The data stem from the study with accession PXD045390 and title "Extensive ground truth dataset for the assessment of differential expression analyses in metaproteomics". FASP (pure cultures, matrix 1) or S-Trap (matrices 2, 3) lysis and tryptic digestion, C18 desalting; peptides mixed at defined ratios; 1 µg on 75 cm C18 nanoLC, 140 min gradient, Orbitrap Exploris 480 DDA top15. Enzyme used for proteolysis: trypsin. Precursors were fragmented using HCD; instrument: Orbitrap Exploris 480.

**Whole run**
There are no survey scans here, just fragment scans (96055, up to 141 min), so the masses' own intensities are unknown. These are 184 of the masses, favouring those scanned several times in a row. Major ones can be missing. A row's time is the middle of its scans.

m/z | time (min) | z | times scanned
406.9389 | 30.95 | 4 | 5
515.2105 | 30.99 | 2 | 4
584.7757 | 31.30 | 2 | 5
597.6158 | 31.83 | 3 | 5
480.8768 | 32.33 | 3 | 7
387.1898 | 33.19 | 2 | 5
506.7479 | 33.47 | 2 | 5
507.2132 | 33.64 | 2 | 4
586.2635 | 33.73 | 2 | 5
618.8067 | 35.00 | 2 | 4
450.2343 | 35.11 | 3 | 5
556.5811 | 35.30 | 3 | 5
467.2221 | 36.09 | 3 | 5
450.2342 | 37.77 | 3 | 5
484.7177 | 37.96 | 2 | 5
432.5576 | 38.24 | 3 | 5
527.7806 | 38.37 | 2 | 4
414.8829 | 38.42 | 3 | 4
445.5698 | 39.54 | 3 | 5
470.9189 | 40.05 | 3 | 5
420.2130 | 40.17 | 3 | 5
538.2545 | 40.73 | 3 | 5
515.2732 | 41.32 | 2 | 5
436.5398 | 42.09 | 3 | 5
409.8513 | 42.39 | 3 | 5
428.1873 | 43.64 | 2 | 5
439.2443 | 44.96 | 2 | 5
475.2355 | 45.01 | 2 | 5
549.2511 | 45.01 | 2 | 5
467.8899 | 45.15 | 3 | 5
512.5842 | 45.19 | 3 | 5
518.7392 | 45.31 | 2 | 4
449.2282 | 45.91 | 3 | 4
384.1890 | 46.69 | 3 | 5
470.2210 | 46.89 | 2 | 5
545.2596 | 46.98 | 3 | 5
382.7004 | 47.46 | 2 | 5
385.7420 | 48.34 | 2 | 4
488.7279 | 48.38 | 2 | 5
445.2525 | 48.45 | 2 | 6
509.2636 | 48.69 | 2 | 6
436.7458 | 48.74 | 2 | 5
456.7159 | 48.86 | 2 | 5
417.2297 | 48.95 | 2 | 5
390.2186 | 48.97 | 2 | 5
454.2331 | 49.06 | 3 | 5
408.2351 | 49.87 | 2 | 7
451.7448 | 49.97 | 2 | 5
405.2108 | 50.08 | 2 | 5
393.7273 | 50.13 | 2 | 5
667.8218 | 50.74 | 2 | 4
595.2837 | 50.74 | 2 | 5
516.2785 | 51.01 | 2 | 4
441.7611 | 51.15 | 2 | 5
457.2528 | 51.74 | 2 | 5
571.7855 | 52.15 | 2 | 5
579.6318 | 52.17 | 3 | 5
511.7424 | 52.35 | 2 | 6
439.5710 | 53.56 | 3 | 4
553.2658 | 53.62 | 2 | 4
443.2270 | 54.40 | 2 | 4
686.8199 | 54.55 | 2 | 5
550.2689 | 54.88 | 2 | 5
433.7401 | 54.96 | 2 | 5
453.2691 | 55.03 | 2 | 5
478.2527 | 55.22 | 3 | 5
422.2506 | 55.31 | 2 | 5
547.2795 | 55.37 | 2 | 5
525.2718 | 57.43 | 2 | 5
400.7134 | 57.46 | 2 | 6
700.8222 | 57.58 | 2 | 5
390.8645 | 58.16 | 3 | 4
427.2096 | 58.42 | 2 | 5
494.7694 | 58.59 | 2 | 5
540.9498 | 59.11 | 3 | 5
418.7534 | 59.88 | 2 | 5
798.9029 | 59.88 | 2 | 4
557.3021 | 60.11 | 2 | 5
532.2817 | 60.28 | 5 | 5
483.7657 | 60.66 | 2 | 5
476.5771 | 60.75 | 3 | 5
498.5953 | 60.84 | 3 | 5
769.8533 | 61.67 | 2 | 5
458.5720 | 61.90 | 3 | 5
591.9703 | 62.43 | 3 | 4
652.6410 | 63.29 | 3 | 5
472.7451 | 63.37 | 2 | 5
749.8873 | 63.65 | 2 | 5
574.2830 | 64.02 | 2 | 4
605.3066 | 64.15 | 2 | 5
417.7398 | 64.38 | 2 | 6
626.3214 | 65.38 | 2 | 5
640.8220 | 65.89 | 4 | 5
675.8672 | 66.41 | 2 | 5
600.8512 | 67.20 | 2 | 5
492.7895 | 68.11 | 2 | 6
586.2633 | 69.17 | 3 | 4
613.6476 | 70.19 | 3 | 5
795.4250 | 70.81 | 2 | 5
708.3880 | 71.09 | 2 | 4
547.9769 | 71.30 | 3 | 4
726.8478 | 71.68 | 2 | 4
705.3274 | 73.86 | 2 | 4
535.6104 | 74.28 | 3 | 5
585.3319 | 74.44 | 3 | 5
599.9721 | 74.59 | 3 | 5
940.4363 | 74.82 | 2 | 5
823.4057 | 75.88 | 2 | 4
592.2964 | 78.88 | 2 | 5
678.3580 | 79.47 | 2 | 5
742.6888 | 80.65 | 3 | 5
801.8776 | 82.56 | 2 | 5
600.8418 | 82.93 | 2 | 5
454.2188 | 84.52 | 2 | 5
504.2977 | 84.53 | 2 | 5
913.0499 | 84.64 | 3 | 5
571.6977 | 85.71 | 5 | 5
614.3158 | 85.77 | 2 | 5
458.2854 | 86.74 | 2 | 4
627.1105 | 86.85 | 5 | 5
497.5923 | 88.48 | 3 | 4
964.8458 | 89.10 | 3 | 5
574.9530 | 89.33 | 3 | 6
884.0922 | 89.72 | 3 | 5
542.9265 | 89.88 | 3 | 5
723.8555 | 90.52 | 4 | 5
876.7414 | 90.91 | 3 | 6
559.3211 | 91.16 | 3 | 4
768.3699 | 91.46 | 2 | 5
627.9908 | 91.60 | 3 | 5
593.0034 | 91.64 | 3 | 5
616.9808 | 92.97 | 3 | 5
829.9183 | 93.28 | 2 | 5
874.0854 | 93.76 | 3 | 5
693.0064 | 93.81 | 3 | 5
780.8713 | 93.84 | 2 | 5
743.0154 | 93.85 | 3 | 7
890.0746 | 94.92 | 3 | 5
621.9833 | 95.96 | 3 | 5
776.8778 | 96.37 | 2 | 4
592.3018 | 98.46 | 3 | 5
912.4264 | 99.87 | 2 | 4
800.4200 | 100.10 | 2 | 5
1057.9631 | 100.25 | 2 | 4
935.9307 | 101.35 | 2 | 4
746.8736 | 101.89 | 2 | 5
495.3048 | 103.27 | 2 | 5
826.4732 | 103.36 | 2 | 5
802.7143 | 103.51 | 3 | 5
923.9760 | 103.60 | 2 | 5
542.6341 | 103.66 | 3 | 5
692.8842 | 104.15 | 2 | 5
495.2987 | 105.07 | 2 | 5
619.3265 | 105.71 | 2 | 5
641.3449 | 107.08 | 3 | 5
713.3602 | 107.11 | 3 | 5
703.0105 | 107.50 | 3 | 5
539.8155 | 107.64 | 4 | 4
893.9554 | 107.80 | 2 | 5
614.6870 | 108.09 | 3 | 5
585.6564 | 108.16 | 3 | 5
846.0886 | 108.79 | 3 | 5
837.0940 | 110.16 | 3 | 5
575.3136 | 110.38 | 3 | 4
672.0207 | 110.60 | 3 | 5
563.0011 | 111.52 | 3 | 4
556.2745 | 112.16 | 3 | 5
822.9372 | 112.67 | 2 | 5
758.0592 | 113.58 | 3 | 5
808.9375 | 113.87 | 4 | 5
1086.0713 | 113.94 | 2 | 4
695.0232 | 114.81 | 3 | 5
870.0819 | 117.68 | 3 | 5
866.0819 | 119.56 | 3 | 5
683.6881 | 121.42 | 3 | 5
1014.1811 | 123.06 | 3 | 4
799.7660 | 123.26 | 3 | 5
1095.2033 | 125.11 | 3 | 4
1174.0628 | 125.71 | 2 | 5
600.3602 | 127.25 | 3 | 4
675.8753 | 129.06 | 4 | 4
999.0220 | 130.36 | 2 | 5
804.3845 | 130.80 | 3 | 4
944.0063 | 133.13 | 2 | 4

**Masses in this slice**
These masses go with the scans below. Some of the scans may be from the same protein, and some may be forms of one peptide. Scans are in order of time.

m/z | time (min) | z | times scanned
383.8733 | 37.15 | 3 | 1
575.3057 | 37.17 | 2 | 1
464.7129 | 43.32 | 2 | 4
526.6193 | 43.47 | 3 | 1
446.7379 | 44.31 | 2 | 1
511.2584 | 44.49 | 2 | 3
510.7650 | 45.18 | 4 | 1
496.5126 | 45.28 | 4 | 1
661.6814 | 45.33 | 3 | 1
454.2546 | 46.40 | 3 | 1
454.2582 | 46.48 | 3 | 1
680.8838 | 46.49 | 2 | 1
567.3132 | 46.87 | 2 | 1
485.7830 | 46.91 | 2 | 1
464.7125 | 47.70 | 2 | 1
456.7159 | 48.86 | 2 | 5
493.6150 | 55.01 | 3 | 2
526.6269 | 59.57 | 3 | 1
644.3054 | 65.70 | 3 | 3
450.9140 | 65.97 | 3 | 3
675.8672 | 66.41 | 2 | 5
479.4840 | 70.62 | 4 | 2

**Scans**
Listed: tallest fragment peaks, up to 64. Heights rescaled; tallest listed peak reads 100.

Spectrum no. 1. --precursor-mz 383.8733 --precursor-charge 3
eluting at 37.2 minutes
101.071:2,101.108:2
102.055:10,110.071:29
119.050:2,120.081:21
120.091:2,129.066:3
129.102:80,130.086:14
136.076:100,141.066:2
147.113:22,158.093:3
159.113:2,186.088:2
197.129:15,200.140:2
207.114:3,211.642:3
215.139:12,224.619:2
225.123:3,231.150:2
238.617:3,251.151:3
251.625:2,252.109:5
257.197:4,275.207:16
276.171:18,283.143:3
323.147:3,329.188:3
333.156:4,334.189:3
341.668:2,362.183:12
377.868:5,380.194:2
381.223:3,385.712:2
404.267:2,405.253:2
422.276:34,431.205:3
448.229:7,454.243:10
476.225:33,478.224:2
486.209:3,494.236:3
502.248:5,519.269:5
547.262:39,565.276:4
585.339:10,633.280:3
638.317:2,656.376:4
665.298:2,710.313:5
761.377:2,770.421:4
Fragment matches: immonium K at 101.108; a1 at 102.055; immonium H at 110.071; immonium F at 120.081; y1-H2O at 129.102; y1-NH3 at 130.086; immonium Y at 136.076; y1 at 147.113; internal NA-CO at 158.093; internal NA at 186.088; y3++ at 211.642; a2 at 215.139; b2-H2O at 225.123; b4-H2O++ at 238.617; internal LH at 251.151; internal HN at 252.109; y2-H2O at 257.197; y2 at 275.207; internal FK at 276.171; b5++ at 283.143; internal HNA at 323.147; b3-H2O at 362.183; precursor-H2O+++ at 377.868; b3 at 380.194; y6++ at 385.712; y3-H2O at 404.267; y3-NH3 at 405.253; y3 at 422.276; y7++ at 454.243; b4-H2O at 476.225; internal HNAY at 486.209; b4 at 494.236; b8++ at 502.248; b5-H2O at 547.262; b5 at 565.276; y4 at 585.339; y5 at 656.376; y6 at 770.421
Shortlist:
  ELHNAYFKK [99%]
Source protein: Parvulin-like PPIase (RL4297, Q1MB98, Rhizobium johnstonii)

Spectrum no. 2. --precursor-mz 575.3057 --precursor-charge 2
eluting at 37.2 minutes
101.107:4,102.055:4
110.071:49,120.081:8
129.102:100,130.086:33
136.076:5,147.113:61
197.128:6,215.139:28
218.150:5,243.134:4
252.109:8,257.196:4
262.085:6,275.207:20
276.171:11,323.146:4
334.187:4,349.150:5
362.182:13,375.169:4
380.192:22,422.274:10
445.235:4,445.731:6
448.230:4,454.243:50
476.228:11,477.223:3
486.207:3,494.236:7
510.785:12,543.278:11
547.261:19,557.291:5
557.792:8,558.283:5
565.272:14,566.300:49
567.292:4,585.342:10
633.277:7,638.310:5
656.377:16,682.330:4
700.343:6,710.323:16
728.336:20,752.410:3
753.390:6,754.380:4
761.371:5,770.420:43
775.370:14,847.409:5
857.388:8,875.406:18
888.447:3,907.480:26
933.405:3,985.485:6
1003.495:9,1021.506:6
Same neutral mass as scan 1, at another charge and at about the same time. The peaks in common include that scan's b5, y1, y2, y3, y4, y5, y6 and y7++.
Fragment matches: immonium K at 101.107; a1 at 102.055; immonium H at 110.071; immonium F at 120.081; y1-H2O at 129.102; y1-NH3 at 130.086; immonium Y at 136.076; y1 at 147.113; a2 at 215.139; b2 at 243.134; internal HN at 252.109; y2-H2O at 257.196; y2 at 275.207; internal FK at 276.171; internal HNA at 323.146; internal NAY at 349.150; b3-H2O at 362.182; b3 at 380.192; y3 at 422.274; y7-NH3++ at 445.731; y7++ at 454.243; b4-H2O at 476.228; internal HNAY at 486.207; b4 at 494.236; y8++ at 510.785; b5-H2O at 547.261; b5 at 565.272; precursor-H2O++ at 566.300; y4 at 585.342; y5 at 656.377; a6 at 700.343; b6-H2O at 710.323; b6 at 728.336; y6-NH3 at 753.390; y6 at 770.420; a7 at 847.409; b7-H2O at 857.388; b7 at 875.406; y7 at 907.480; b8-H2O at 985.485; b8 at 1003.495
Shortlist:
  ELHNAYFKK [99%]
Source protein: Parvulin-like PPIase (RL4297, Q1MB98, Rhizobium johnstonii)

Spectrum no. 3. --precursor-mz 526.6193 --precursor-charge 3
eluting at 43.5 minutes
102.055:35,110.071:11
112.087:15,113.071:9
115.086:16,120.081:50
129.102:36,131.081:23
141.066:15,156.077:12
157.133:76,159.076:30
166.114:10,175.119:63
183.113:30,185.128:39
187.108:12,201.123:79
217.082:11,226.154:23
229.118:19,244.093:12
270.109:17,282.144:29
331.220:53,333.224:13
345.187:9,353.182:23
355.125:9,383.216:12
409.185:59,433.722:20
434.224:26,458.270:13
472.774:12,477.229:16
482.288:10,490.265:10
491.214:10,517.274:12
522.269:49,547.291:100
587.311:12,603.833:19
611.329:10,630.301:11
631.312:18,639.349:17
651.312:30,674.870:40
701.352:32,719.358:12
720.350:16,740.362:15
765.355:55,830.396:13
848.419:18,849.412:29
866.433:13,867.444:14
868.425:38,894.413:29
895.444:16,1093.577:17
Fragment matches: a1 at 102.055; immonium H at 110.071; immonium R-NH3 at 112.087; y1 at 175.119; a2 at 201.123; b2 at 229.118; b3-H2O at 282.144; b4-H2O at 353.182; y3 at 383.216; y4 at 482.288; y9++ at 547.291; y10++ at 603.833; y5 at 611.329; y11++ at 639.349; y12++ at 674.870; y6 at 740.362; y7 at 868.425; y9 at 1093.577
Shortlist:
  EVAALPKQEEVHAR as its M+1 isotope [99%]
Source protein: Parvulin-like PPIase (RL4297, Q1MB98, Rhizobium johnstonii)

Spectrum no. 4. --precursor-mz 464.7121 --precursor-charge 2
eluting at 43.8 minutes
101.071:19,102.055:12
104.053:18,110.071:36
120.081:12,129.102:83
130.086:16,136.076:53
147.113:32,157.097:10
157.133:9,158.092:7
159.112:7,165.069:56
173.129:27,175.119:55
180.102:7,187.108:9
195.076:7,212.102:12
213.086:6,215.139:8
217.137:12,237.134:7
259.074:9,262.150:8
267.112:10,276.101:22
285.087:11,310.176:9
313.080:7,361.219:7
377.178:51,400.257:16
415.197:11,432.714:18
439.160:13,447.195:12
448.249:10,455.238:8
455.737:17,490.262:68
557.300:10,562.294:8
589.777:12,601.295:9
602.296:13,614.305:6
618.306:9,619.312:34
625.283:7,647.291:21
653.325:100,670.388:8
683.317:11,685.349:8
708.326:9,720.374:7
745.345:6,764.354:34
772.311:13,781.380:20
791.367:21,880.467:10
Fragment matches: immonium Q at 101.071; immonium M at 104.053; immonium Y at 136.076; y1-NH3 at 158.092; y1 at 175.119; b2-CH4SO at 212.102; b2-NH3 at 259.074; b2 at 276.101; y3 at 377.178; precursor-CH4SO++ at 432.714; b3 at 439.160; y4 at 490.262; y5 at 653.325; y6-NH3 at 764.354; y6 at 781.380
Shortlist:
  M[+15.9949]QYLSDR [99%]
Source protein: Parvulin-like PPIase (RL4297, Q1MB98, Rhizobium johnstonii)

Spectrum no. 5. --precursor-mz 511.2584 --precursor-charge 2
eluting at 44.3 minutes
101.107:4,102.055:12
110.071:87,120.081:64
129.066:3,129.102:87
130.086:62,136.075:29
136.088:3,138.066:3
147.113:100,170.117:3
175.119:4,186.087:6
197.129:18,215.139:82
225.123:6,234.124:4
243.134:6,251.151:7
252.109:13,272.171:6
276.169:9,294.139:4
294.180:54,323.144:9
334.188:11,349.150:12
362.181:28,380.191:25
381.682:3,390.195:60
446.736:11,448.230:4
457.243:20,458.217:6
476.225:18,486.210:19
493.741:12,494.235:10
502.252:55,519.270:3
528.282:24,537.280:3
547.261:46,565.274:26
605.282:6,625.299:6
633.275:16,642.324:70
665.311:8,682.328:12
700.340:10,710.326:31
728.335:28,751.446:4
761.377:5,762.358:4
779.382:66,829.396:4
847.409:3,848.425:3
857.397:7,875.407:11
Relative to scan 2, the neutral mass is about 128.09 Da lighter. Shared peaks include scan 2's b2, b3, b4, b5, b6, b7 and y1. Moved by the same mass: that scan's y3 to 294.180 (y2 here), y4 to 457.243 (y3 here), y5 to 528.282 (y4 here), y6 to 642.324 (y5 here), y7 to 779.382 (y6 here).
Fragment matches: immonium K at 101.107; a1 at 102.055; immonium H at 110.071; immonium F at 120.081; y1-H2O at 129.102; y1-NH3 at 130.086; immonium Y at 136.075; y1 at 147.113; internal NA at 186.087; a2 at 215.139; b2-H2O at 225.123; b2 at 243.134; internal LH at 251.151; internal HN at 252.109; y2-H2O at 276.169; y2 at 294.180; internal HNA at 323.144; internal NAY at 349.150; b3-H2O at 362.181; b3 at 380.191; y6-NH3++ at 381.682; y6++ at 390.195; y7++ at 446.736; y3 at 457.243; b4-H2O at 476.225; internal HNAY at 486.210; b4 at 494.235; precursor-H2O++ at 502.252; y4 at 528.282; a5 at 537.280; b5-H2O at 547.261; b5 at 565.274; y5-NH3 at 625.299; y5 at 642.324; a6 at 700.340; b6-H2O at 710.326; b6 at 728.335; y6-NH3 at 762.358; y6 at 779.382; a7 at 847.409; b7-H2O at 857.397; b7 at 875.407
Shortlist:
  ELHNAYFK [99%]
Source protein: Parvulin-like PPIase (RL4297, Q1MB98, Rhizobium johnstonii)

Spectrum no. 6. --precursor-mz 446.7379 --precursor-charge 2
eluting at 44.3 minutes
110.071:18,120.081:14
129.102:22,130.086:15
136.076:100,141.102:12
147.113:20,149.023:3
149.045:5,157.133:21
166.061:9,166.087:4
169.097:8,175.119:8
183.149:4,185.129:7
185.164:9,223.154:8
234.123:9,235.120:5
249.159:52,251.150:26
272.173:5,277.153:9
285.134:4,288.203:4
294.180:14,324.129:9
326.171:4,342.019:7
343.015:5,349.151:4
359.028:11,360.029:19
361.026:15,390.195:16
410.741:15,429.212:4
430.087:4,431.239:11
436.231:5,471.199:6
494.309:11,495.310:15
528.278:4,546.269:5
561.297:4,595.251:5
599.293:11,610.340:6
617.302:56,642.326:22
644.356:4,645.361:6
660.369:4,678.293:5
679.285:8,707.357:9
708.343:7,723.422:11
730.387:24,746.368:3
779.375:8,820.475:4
Compared with scan 5, the neutral mass is about 129.04 Da lighter. Recurring here: that scan's y1, y2, y4, y5, y6 and y6++. Shifted by that mass: that scan's b3 to 251.150 (b2 here), b5 to 436.231 (b4 here), b6 to 599.293 (b5 here), b7 to 746.368 (b6 here).
Fragment matches: immonium H at 110.071; immonium F at 120.081; y1-H2O at 129.102; y1-NH3 at 130.086; immonium Y at 136.076; y1 at 147.113; a2 at 223.154; b2 at 251.150; y2-NH3 at 277.153; y2 at 294.180; internal NAY at 349.151; y6++ at 390.195; b4 at 436.231; y4 at 528.278; b5 at 599.293; y5 at 642.326; b6 at 746.368; y6 at 779.375
Shortlist:
  LHNAYFK [99%]
Source protein: Parvulin-like PPIase (RL4297, Q1MB98, Rhizobium johnstonii)

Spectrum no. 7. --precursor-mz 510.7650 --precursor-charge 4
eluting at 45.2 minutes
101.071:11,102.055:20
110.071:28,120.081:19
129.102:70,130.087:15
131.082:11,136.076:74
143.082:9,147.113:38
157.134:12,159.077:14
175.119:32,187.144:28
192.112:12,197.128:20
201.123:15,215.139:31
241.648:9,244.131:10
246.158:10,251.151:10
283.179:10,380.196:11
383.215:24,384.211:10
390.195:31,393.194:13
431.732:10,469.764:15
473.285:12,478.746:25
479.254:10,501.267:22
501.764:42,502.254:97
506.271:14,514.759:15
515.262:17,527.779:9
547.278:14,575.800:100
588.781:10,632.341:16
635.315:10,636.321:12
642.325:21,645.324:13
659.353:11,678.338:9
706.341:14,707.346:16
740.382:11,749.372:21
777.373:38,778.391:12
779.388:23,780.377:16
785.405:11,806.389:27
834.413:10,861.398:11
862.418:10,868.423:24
Fragment matches: immonium Q at 101.071; immonium E at 102.055; immonium H at 110.071; immonium Y at 136.076; y1 at 175.119; y3++ at 192.112; y4++ at 241.648; y2 at 246.158; y3 at 383.215; y9+++ at 384.211; precursor-H2O++++ at 506.271; y9++ at 575.800; y10++ at 632.341; b5 at 635.315; b11-NH3++ at 642.325; y11-NH3++ at 659.353; b6 at 706.341; y6 at 740.382; b7 at 777.373; y7 at 868.423
Shortlist:
  YDKEVAALPK[+57.0215]QEEVHAR [75%]
  other [25%]
Source protein: Parvulin-like PPIase (RL4297, Q1MB98, Rhizobium johnstonii), if the peptide is right

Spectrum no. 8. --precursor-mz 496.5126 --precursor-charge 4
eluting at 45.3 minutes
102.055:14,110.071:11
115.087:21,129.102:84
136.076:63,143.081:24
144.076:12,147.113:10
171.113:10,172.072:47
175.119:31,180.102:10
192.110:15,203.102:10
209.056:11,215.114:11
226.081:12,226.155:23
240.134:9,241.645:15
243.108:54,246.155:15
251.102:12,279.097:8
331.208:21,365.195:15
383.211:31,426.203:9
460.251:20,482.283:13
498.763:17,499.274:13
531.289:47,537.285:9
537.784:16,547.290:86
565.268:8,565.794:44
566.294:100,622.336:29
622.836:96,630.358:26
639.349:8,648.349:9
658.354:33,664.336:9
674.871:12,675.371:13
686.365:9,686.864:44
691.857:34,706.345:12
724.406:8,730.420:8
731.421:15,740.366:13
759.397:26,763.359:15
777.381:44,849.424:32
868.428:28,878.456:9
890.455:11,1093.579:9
Fragment matches: immonium E at 102.055; immonium H at 110.071; immonium Y at 136.076; y1 at 175.119; y3++ at 192.110; y4++ at 241.645; y2 at 246.155; a2 at 251.102; b2 at 279.097; y9+++ at 365.195; y3 at 383.211; y7-NH3++ at 426.203; y4 at 482.283; y8++ at 498.763; y9++ at 547.290; b11++ at 622.336; y11++ at 639.349; y12++ at 674.871; y12++ isotope at 675.371; b12++ at 686.864; b6 at 706.345; y13++ at 724.406; y6 at 740.366; b7 at 777.381; y7 at 868.428; b8 at 890.455; y9 at 1093.579
Shortlist:
  YDKEVAALPKQEEVHAR [99%]
Source protein: Parvulin-like PPIase (RL4297, Q1MB98, Rhizobium johnstonii)

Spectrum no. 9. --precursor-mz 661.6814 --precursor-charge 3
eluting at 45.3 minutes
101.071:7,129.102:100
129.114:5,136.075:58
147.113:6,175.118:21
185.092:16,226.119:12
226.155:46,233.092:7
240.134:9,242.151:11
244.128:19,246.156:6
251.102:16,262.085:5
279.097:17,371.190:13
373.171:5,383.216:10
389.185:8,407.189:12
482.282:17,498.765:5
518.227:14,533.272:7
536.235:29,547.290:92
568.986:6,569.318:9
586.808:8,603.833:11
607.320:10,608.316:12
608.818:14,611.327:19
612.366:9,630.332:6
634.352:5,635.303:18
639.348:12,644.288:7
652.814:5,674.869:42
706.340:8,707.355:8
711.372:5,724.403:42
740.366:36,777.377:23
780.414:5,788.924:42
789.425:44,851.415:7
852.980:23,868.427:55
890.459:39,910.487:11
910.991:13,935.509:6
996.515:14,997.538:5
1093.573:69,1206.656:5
Same neutral mass as scan 8, at another charge and at about the same time. The peaks in common include scan 8's y6, y7, y8++, y9, y9++, y11++, y12++ and y13++.
Fragment matches: immonium Q at 101.071; immonium R at 129.114; immonium Y at 136.075; y1 at 175.118; internal PK at 226.155; internal VAA at 242.151; internal DK at 244.128; y2 at 246.156; a2 at 251.102; b2 at 279.097; internal EVAA at 371.190; internal DKE at 373.171; y3 at 383.216; b3-H2O at 389.185; b3 at 407.189; y4 at 482.282; y8++ at 498.765; b4-H2O at 518.227; b4 at 536.235; y9++ at 547.290; y15+++ at 568.986; y15+++ isotope at 569.318; y10++ at 603.833; y5 at 611.327; b5 at 635.303; y11++ at 639.348; y12++ at 674.869; b6 at 706.340; y13++ at 724.403; y6 at 740.366; b7 at 777.377; y14-NH3++ at 780.414; y14++ at 788.924; y14++ isotope at 789.425; y7 at 868.427; b8 at 890.459; y16++ at 910.487; y16++ isotope at 910.991; y8 at 996.515; y9 at 1093.573; y10 at 1206.656
Shortlist:
  YDKEVAALPKQEEVHAR [99%]
Source protein: Parvulin-like PPIase (RL4297, Q1MB98, Rhizobium johnstonii)

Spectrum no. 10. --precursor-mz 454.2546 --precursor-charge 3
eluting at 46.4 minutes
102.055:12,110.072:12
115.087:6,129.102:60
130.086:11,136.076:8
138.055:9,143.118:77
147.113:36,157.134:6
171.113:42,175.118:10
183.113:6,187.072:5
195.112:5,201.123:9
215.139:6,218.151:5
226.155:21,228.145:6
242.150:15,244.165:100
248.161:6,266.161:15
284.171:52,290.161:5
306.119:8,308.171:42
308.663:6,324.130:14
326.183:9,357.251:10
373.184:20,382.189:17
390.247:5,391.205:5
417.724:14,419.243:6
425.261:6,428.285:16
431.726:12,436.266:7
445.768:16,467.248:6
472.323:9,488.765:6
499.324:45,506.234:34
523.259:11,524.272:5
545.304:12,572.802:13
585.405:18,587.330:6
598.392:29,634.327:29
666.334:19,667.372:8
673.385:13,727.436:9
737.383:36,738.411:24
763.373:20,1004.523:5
Fragment matches: immonium E at 102.055; y1-H2O at 129.102; y1-NH3 at 130.086; immonium Y at 136.076; y1 at 147.113; y2-H2O at 226.155; b2 at 228.145; internal VAA at 242.150; y2 at 244.165; b5-H2O++ at 308.663; y3 at 357.251; b6-H2O++ at 373.184; b6++ at 382.189; b3 at 391.205; y4 at 428.285; b7++ at 431.726; b8++ at 467.248; y5 at 499.324; b4 at 506.234; y6 at 598.392; b5 at 634.327; y7 at 727.436; b6 at 763.373; b9 at 1004.523
Shortlist:
  ARYDKEVAALPK [90%]
Source protein: Parvulin-like PPIase (RL4297, Q1MB98, Rhizobium johnstonii)

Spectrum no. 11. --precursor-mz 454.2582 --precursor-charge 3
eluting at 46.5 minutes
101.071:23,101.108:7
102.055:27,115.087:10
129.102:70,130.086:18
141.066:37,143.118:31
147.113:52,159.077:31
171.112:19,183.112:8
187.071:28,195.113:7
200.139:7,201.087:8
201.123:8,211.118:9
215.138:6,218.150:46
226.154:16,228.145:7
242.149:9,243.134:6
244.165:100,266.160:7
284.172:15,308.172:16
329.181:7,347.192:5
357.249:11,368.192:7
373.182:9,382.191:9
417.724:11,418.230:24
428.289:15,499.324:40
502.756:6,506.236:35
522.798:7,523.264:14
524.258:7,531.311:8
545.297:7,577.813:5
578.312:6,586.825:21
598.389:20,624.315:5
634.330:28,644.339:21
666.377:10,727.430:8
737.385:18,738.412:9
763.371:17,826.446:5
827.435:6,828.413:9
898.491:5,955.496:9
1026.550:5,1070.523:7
The same precursor as scan 10 and at about the same time. Recurring here: scan 10's b6++, y1, y2, y3, y4, y5, y6 and y7.
Fragment matches: immonium K at 101.108; immonium E at 102.055; y1-H2O at 129.102; y1-NH3 at 130.086; y1 at 147.113; b2-NH3 at 211.118; y2-H2O at 226.154; b2 at 228.145; internal VAA at 242.149; y2 at 244.165; y3 at 357.249; b6-H2O++ at 373.182; b6++ at 382.191; y4 at 428.289; y5 at 499.324; b9++ at 502.756; b4 at 506.236; y6 at 598.389; b5 at 634.330; y7 at 727.430; b6 at 763.371
Shortlist:
  ARYDKEVAALPK [99%]
Source protein: Parvulin-like PPIase (RL4297, Q1MB98, Rhizobium johnstonii)

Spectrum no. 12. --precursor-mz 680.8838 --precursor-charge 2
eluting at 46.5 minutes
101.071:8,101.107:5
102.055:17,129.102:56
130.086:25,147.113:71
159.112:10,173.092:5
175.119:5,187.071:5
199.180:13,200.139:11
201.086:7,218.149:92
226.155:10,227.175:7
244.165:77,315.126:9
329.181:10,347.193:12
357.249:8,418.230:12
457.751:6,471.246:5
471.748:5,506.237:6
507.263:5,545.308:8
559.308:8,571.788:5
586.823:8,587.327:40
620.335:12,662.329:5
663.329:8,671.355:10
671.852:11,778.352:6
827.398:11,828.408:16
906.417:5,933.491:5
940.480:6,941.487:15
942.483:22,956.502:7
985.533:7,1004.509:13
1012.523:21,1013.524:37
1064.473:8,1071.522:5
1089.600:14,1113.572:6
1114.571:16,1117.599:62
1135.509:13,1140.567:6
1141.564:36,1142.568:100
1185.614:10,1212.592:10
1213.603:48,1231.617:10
The same neutral mass as scan 11, at another charge and at about the same time. Recurring here: that scan's b4, y1, y2 and y3.
Fragment matches: immonium K at 101.107; immonium E at 102.055; y1-H2O at 129.102; y1-NH3 at 130.086; y1 at 147.113; y2-H2O at 226.155; y2 at 244.165; y3 at 357.249; b4 at 506.237; b10++ at 559.308; b8 at 933.491; b9 at 1004.509; a10 at 1089.600; b10 at 1117.599
Shortlist:
  ARYDKEVAALPK [90%]
Source protein: Parvulin-like PPIase (RL4297, Q1MB98, Rhizobium johnstonii)
Further peaks fit a co-eluting peptide: ADQIRNELAEAK (2+), giving b2 at 187.071; y2 at 218.149; y3 at 347.193; y4 at 418.230; b7 at 827.398; b8 at 940.480; b10 at 1140.567

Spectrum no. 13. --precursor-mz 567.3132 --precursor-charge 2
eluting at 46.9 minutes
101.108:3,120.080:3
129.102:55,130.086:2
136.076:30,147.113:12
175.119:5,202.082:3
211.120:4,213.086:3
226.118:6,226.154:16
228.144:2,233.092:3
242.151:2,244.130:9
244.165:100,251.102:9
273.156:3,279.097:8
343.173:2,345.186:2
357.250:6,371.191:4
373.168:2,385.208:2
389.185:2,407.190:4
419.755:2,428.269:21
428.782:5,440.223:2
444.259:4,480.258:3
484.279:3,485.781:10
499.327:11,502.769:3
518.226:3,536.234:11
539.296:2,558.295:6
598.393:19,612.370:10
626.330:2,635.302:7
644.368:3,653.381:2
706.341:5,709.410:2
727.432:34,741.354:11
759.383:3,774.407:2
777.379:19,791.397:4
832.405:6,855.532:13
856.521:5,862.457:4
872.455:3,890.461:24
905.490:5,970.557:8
Compared with scan 10, the neutral mass is about 227.13 Da lighter. Shared peaks include that scan's y1, y2, y3, y5, y6 and y7. Moved by the same mass: that scan's b4 to 279.097 (b2 here), b5 to 407.190 (b3 here), b6 to 536.234 (b4 here), b9 to 777.379 (b7 here).
Fragment matches: immonium K at 101.108; y1-H2O at 129.102; y1-NH3 at 130.086; immonium Y at 136.076; y1 at 147.113; y2-H2O at 226.154; internal VAA at 242.151; internal DK at 244.130; y2 at 244.165; a2 at 251.102; b2 at 279.097; y3 at 357.250; internal EVAA at 371.191; b3 at 407.190; y8-NH3++ at 419.755; y8++ at 428.269; y9++ at 485.781; y5 at 499.327; b4-H2O at 518.226; b4 at 536.234; y6 at 598.393; b5 at 635.302; b6 at 706.341; y7 at 727.432; b7 at 777.379; y8 at 855.532; b8-H2O at 872.455; b8 at 890.461; y9 at 970.557
Shortlist:
  YDKEVAALPK [99%]
Source protein: Parvulin-like PPIase (RL4297, Q1MB98, Rhizobium johnstonii)

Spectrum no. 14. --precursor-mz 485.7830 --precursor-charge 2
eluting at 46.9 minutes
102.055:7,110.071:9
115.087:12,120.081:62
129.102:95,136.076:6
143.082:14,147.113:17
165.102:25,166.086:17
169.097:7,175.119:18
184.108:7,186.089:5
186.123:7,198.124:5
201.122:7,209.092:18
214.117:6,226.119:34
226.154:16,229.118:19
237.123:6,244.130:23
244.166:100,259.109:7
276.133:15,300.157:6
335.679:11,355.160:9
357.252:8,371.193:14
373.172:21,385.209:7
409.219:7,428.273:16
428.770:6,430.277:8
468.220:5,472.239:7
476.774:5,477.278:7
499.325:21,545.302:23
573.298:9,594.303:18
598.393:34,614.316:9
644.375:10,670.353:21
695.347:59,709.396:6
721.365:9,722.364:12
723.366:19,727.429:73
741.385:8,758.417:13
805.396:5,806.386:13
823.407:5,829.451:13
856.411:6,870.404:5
Compared with scan 13, the neutral mass is about 163.06 Da lighter. Shared peaks include scan 13's y1, y2, y3, y5, y6, y7 and y8++. Moved by the same mass: scan 13's b3 to 244.130 (b2 here), b4 to 373.172 (b3 here), b5 to 472.239 (b4 here), b7 to 614.316 (b6 here).
Fragment matches: immonium E at 102.055; y1-H2O at 129.102; y1 at 147.113; b2-H2O at 226.119; y2-H2O at 226.154; b2 at 244.130; y2 at 244.166; internal EVA at 300.157; b3-H2O at 355.160; y3 at 357.252; internal EVAA at 371.193; b3 at 373.172; y8++ at 428.273; b4 at 472.239; precursor-H2O++ at 476.774; y5 at 499.325; y6 at 598.393; b6 at 614.316; b7-H2O at 709.396; y7 at 727.429
Shortlist:
  DKEVAALPK [99%]
Source protein: Parvulin-like PPIase (RL4297, Q1MB98, Rhizobium johnstonii)

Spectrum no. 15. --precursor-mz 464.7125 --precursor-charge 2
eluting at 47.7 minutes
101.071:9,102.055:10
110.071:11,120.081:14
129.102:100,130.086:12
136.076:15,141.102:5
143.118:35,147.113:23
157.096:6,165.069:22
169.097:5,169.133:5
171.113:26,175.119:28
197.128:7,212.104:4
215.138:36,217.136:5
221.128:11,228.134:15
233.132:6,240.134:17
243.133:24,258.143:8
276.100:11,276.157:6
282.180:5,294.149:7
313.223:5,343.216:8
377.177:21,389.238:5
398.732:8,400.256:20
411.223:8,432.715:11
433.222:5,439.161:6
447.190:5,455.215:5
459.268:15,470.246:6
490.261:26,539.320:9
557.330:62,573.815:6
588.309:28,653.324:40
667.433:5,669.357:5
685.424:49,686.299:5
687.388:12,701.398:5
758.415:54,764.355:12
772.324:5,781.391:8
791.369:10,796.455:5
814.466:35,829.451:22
Same precursor as scan 4, but 4 min later. Shared peaks include scan 4's b2, b3, y1, y3, y4 and y5.
Fragment matches: immonium Q at 101.071; immonium Y at 136.076; y1 at 175.119; b2-CH4SO at 212.104; b2 at 276.100; y3 at 377.177; precursor-CH4SO++ at 432.715; b3 at 439.161; y4 at 490.261; y5 at 653.324; y6-NH3 at 764.355
Shortlist:
  M[+15.9949]QYLSDR [99%]
Source protein: Parvulin-like PPIase (RL4297, Q1MB98, Rhizobium johnstonii)
Further peaks fit a co-eluting peptide: VAGLEGQVR (2+), giving b2 at 171.113; b3 at 228.134; y4 at 459.268; y5 at 588.309; y7 at 758.415; y8 at 829.451

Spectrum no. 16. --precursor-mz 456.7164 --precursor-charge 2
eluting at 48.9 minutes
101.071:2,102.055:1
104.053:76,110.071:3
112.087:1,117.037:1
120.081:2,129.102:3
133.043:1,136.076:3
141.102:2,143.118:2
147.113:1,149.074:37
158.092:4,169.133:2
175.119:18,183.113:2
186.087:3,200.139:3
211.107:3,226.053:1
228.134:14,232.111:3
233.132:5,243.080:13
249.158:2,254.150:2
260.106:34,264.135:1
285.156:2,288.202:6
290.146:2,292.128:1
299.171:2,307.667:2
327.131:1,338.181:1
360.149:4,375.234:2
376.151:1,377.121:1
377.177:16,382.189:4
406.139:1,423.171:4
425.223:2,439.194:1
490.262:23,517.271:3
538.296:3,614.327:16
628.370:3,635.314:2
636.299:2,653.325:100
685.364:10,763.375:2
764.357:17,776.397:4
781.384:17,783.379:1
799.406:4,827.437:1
Against scan 4, the neutral mass is about 15.99 Da lighter. Recurring here: scan 4's y1, y3, y4, y5 and y6. Shifted by that mass: scan 4's b2 to 260.106, b3 to 423.171.
Fragment matches: immonium Q at 101.071; immonium M at 104.053; immonium R-NH3 at 112.087; immonium Y at 136.076; y1-NH3 at 158.092; y1 at 175.119; a2 at 232.111; b2-NH3 at 243.080; b2 at 260.106; internal QY-CO at 264.135; y2 at 290.146; internal QY at 292.128; y3-NH3 at 360.149; y3 at 377.177; y6-H2O++ at 382.189; b3-NH3 at 406.139; b3 at 423.171; y4 at 490.262; y5-H2O at 635.314; y5-NH3 at 636.299; y5 at 653.325; y6-H2O at 763.375; y6-NH3 at 764.357; y6 at 781.384
Shortlist:
  MQYLSDR [99%]
Source protein: Parvulin-like PPIase (RL4297, Q1MB98, Rhizobium johnstonii)

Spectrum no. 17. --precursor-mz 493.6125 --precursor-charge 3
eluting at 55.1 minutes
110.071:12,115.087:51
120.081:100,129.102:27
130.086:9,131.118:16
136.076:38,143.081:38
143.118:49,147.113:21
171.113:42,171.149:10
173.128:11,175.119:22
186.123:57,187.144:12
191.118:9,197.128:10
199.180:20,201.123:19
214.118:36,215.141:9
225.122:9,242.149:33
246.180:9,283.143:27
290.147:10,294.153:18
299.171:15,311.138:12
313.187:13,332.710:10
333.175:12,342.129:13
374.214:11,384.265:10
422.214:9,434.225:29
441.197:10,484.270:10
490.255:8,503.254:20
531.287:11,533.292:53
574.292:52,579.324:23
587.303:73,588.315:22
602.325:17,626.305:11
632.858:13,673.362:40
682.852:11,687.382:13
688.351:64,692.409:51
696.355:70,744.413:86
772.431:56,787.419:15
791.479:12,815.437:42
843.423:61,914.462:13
Fragment matches: immonium H at 110.071; y1-H2O at 129.102; y1-NH3 at 130.086; y1 at 147.113; y2 at 246.180; y5++ at 294.153; y4 at 490.255; b5 at 579.324; y5 at 587.303; y6 at 688.351; b6 at 692.409; y7 at 787.419; b7 at 791.479
Shortlist:
  KHVVDIVTPDEVK [99%]
Source protein: Parvulin-like PPIase (RL4297, Q1MB98, Rhizobium johnstonii)
Further peaks fit a co-eluting peptide: AAFYVTGEK (2+), giving b2 at 143.081; y3 at 333.175; y4 at 434.225; y5 at 533.292; y6 at 696.355; y7 at 843.423; y8 at 914.462

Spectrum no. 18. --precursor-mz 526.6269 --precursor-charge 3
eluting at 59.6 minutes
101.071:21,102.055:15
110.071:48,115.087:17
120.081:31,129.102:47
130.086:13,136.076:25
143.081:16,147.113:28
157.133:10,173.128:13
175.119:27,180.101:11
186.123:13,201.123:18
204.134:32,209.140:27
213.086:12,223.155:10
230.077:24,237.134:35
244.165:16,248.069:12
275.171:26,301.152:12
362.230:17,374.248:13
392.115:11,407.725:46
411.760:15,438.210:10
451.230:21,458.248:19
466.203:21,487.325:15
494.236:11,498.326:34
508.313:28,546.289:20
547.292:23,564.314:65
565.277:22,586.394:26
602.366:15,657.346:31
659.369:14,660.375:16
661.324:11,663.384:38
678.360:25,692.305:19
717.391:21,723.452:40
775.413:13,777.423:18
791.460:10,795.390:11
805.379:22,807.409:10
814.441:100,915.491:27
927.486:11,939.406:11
Fragment matches: immonium E at 102.055; immonium H at 110.071; y1 at 175.119; a2 at 209.140; b2 at 237.134; y3 at 374.248; y7++ at 407.725; b4 at 451.230; y8++ at 458.248; b5 at 564.314; y5 at 602.366; b6 at 663.384; y6 at 717.391; y7 at 814.441; y8 at 915.491
Shortlist:
  HVVDIVTPDEVKAR [99%]
Source protein: Parvulin-like PPIase (RL4297, Q1MB98, Rhizobium johnstonii)

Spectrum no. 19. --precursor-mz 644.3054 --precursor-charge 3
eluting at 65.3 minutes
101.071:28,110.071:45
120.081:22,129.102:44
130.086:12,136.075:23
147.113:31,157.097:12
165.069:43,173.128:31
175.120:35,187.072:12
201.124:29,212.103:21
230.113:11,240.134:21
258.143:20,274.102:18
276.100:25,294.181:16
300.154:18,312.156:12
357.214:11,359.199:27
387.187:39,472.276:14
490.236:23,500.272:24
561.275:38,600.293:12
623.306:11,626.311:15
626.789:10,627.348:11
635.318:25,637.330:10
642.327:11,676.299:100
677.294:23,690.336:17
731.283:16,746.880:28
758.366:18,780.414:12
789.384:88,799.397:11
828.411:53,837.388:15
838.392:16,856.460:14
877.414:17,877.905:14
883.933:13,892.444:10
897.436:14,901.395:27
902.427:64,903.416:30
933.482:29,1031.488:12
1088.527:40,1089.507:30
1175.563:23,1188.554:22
Compared with scan 5, the neutral mass is about 909.39 Da heavier. Recurring here: scan 5's y1, y2 and y5.
Fragment matches: immonium Q at 101.071; immonium H at 110.071; immonium F at 120.081; y1-H2O at 129.102; y1-NH3 at 130.086; immonium Y at 136.075; y1 at 147.113; b2-CH4SO at 212.103; b2 at 276.100; y2 at 294.181; y5 at 642.327; y11++ at 690.336; y12++ at 746.880; y13++ at 828.411; y14-NH3++ at 883.933; y14++ at 892.444
Shortlist:
  M[+15.9949]QYLSDRELHNAYFK [99%]
Source protein: Parvulin-like PPIase (RL4297, Q1MB98, Rhizobium johnstonii)

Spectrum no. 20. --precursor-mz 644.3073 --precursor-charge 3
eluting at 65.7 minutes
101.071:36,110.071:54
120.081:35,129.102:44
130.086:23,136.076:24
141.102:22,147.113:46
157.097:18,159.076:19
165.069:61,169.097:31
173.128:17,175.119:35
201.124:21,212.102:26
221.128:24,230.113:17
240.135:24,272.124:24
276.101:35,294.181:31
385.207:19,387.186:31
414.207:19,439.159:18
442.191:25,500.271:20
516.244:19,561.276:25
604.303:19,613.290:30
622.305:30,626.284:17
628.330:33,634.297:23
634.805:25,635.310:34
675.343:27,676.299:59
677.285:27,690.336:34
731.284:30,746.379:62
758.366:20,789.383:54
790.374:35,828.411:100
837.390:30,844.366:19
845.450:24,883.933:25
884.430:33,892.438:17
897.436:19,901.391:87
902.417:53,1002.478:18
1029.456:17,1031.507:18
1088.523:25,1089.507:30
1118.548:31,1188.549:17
Same precursor as scan 19 and at about the same time. Recurring here: that scan's b2, y1, y2, y11++, y13++ and y14++.
Fragment matches: immonium Q at 101.071; immonium H at 110.071; immonium F at 120.081; y1-H2O at 129.102; y1-NH3 at 130.086; immonium Y at 136.076; y1 at 147.113; b2-CH4SO at 212.102; b2 at 276.101; y2 at 294.181; b3 at 439.159; y11++ at 690.336; y13++ at 828.411; y14-NH3++ at 883.933; y14-NH3++ isotope at 884.430; y14++ at 892.438
Shortlist:
  M[+15.9949]QYLSDRELHNAYFK [90%]
Source protein: Parvulin-like PPIase (RL4297, Q1MB98, Rhizobium johnstonii)

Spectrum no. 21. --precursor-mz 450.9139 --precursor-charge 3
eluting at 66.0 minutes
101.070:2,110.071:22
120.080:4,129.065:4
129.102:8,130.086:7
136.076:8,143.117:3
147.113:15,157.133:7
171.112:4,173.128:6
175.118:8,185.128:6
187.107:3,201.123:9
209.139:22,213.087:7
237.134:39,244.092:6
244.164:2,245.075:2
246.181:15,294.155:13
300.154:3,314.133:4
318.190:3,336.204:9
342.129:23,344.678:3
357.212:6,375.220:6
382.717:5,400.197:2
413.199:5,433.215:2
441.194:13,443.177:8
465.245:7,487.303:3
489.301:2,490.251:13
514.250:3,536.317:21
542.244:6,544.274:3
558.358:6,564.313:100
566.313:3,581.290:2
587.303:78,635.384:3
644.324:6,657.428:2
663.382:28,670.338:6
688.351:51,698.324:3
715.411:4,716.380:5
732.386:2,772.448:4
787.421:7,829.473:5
Compared with scan 17, the neutral mass is about 128.10 Da lighter. The peaks in common include that scan's y1, y2, y4, y5, y5++, y6 and y7. Moved by the same mass: scan 17's b6 to 564.313 (b5 here), b7 to 663.382 (b6 here).
Fragment matches: immonium H at 110.071; y1-H2O at 129.102; y1-NH3 at 130.086; y1 at 147.113; internal VT-CO at 173.128; internal VT at 201.123; a2 at 209.139; internal PD at 213.087; b2 at 237.134; internal DE at 245.075; y2 at 246.181; y5++ at 294.155; internal TPD at 314.133; b3-H2O at 318.190; b3 at 336.204; internal PDE at 342.129; y6++ at 344.678; y3-H2O at 357.212; y3 at 375.220; b7++ at 382.717; b4-H2O at 433.215; internal PDEV at 441.194; internal TPDE at 443.177; y4 at 490.251; a5 at 536.317; b10-H2O++ at 544.274; b5 at 564.313; y5 at 587.303; a6 at 635.384; b6 at 663.382; y6-H2O at 670.338; y6 at 688.351; y7 at 787.421
Shortlist:
  HVVDIVTPDEVK [99%]
Source protein: Parvulin-like PPIase (RL4297, Q1MB98, Rhizobium johnstonii)
Further peaks fit a co-eluting peptide: AGDVANLLK (2+), giving b2 at 129.065; b3 at 244.092; y5 at 558.358; y6 at 657.428; y8 at 829.473

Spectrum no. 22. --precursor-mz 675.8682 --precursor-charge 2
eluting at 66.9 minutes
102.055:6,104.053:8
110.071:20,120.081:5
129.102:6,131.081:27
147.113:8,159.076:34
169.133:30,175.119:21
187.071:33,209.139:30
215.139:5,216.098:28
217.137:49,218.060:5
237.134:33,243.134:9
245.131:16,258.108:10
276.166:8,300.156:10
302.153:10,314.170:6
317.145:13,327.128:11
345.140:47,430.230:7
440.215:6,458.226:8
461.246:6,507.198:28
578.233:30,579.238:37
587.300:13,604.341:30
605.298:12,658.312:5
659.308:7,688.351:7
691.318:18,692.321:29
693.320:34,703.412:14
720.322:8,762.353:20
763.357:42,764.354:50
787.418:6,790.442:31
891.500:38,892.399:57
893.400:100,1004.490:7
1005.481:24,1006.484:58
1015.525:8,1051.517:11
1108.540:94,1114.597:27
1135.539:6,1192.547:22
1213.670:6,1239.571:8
Same neutral mass as scan 21, at another charge. Shared peaks include that scan's b2, y1, y5, y6 and y7.
Fragment matches: immonium E at 102.055; immonium H at 110.071; y1-H2O at 129.102; y1 at 147.113; a2 at 209.139; b2 at 237.134; y5 at 587.300; y6 at 688.351; y7 at 787.418; y9 at 1015.525; y10 at 1114.597; y11 at 1213.670
Shortlist:
  HVVDIVTPDEVK [90%]
Source protein: Parvulin-like PPIase (RL4297, Q1MB98, Rhizobium johnstonii)
Further peaks fit a co-eluting peptide: SAGEIEALAGC[+57.0215]DR (2+), giving b2 at 159.076; y1 at 175.119; b3 at 216.098; b4 at 345.140; b5 at 458.226; y4 at 507.198; y5 at 578.233; y6 at 691.318; y7 at 762.353

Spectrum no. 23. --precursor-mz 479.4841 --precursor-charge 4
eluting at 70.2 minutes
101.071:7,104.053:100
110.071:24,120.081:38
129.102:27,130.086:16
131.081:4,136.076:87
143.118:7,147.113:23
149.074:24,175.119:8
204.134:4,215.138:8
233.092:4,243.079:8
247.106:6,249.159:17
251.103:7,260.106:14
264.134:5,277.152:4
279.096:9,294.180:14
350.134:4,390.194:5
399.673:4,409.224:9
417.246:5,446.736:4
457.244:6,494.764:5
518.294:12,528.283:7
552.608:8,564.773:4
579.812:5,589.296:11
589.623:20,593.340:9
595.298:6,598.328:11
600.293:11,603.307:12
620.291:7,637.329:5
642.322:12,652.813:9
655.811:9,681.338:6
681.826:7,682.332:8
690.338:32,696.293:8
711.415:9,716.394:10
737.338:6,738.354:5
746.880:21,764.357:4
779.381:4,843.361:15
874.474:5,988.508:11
Relative to scan 19, this peptide measures about 15.99 Da lighter. Recurring here: that scan's y1, y2, y5, y11++ and y12++. Moved by the same mass: that scan's b2 to 260.106.
Fragment matches: immonium Q at 101.071; immonium M at 104.053; immonium H at 110.071; immonium F at 120.081; y1-H2O at 129.102; y1-NH3 at 130.086; immonium Y at 136.076; y1 at 147.113; b2-NH3 at 243.079; b2 at 260.106; y2-NH3 at 277.152; y2 at 294.180; y6++ at 390.194; y7++ at 446.736; y3 at 457.244; y4 at 528.283; y13+++ at 552.608; y14+++ at 595.298; y5 at 642.322; y11-H2O++ at 681.338; y11-NH3++ at 681.826; y11-NH3++ isotope at 682.332; y11++ at 690.338; y12++ at 746.880; y6 at 779.381
Shortlist:
  MQYLSDRELHNAYFK [99%]
Source protein: Parvulin-like PPIase (RL4297, Q1MB98, Rhizobium johnstonii)
Further peaks fit a co-eluting peptide: YDAVNYISHGIGK (3+), giving y2 at 204.134; b2 at 279.096; b3 at 350.134; y6 at 598.328; y7 at 711.415; y8 at 874.474

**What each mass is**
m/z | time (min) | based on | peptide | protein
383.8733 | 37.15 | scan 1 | ELHNAYFKK | Parvulin-like PPIase (Q1MB98)
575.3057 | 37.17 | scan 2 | ELHNAYFKK | Parvulin-like PPIase (Q1MB98)
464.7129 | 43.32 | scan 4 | M[+15.9949]QYLSDR | Parvulin-like PPIase (Q1MB98)
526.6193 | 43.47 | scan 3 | EVAALPKQEEVHAR as its M+1 isotope | Parvulin-like PPIase (Q1MB98)
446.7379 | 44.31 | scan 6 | LHNAYFK | Parvulin-like PPIase (Q1MB98)
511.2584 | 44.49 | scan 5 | ELHNAYFK | Parvulin-like PPIase (Q1MB98)
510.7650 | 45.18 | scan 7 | YDKEVAALPK[+57.0215]QEEVHAR (uncertain) | Parvulin-like PPIase (Q1MB98), if the peptide is right
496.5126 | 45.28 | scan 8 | YDKEVAALPKQEEVHAR | Parvulin-like PPIase (Q1MB98)
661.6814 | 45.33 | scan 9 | YDKEVAALPKQEEVHAR | Parvulin-like PPIase (Q1MB98)
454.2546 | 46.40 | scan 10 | ARYDKEVAALPK | Parvulin-like PPIase (Q1MB98)
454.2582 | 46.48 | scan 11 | ARYDKEVAALPK | Parvulin-like PPIase (Q1MB98)
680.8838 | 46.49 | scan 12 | ARYDKEVAALPK | Parvulin-like PPIase (Q1MB98)
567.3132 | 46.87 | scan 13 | YDKEVAALPK | Parvulin-like PPIase (Q1MB98)
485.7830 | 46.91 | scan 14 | DKEVAALPK | Parvulin-like PPIase (Q1MB98)
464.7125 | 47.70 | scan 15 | M[+15.9949]QYLSDR | Parvulin-like PPIase (Q1MB98)
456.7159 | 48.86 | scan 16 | MQYLSDR | Parvulin-like PPIase (Q1MB98)
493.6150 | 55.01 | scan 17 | KHVVDIVTPDEVK | Parvulin-like PPIase (Q1MB98)
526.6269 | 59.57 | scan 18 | HVVDIVTPDEVKAR | Parvulin-like PPIase (Q1MB98)
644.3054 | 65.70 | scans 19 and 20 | M[+15.9949]QYLSDRELHNAYFK | Parvulin-like PPIase (Q1MB98)
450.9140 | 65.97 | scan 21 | HVVDIVTPDEVK | Parvulin-like PPIase (Q1MB98)
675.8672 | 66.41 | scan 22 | HVVDIVTPDEVK | Parvulin-like PPIase (Q1MB98)
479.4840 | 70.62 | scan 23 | MQYLSDRELHNAYFK | Parvulin-like PPIase (Q1MB98)

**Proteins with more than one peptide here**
- Scans 1, 2, 3, 4, 5, 6, 8, 9, 10, 11, 12, 13, 14, 15, 16, 17, 18, 19, 20, 21, 22 and 23: 13 peptides of Parvulin-like PPIase (RL4297, Q1MB98, Rhizobium johnstonii). These scans cover residues 94-140 of its 293 residues. Scan 7 may belong here too.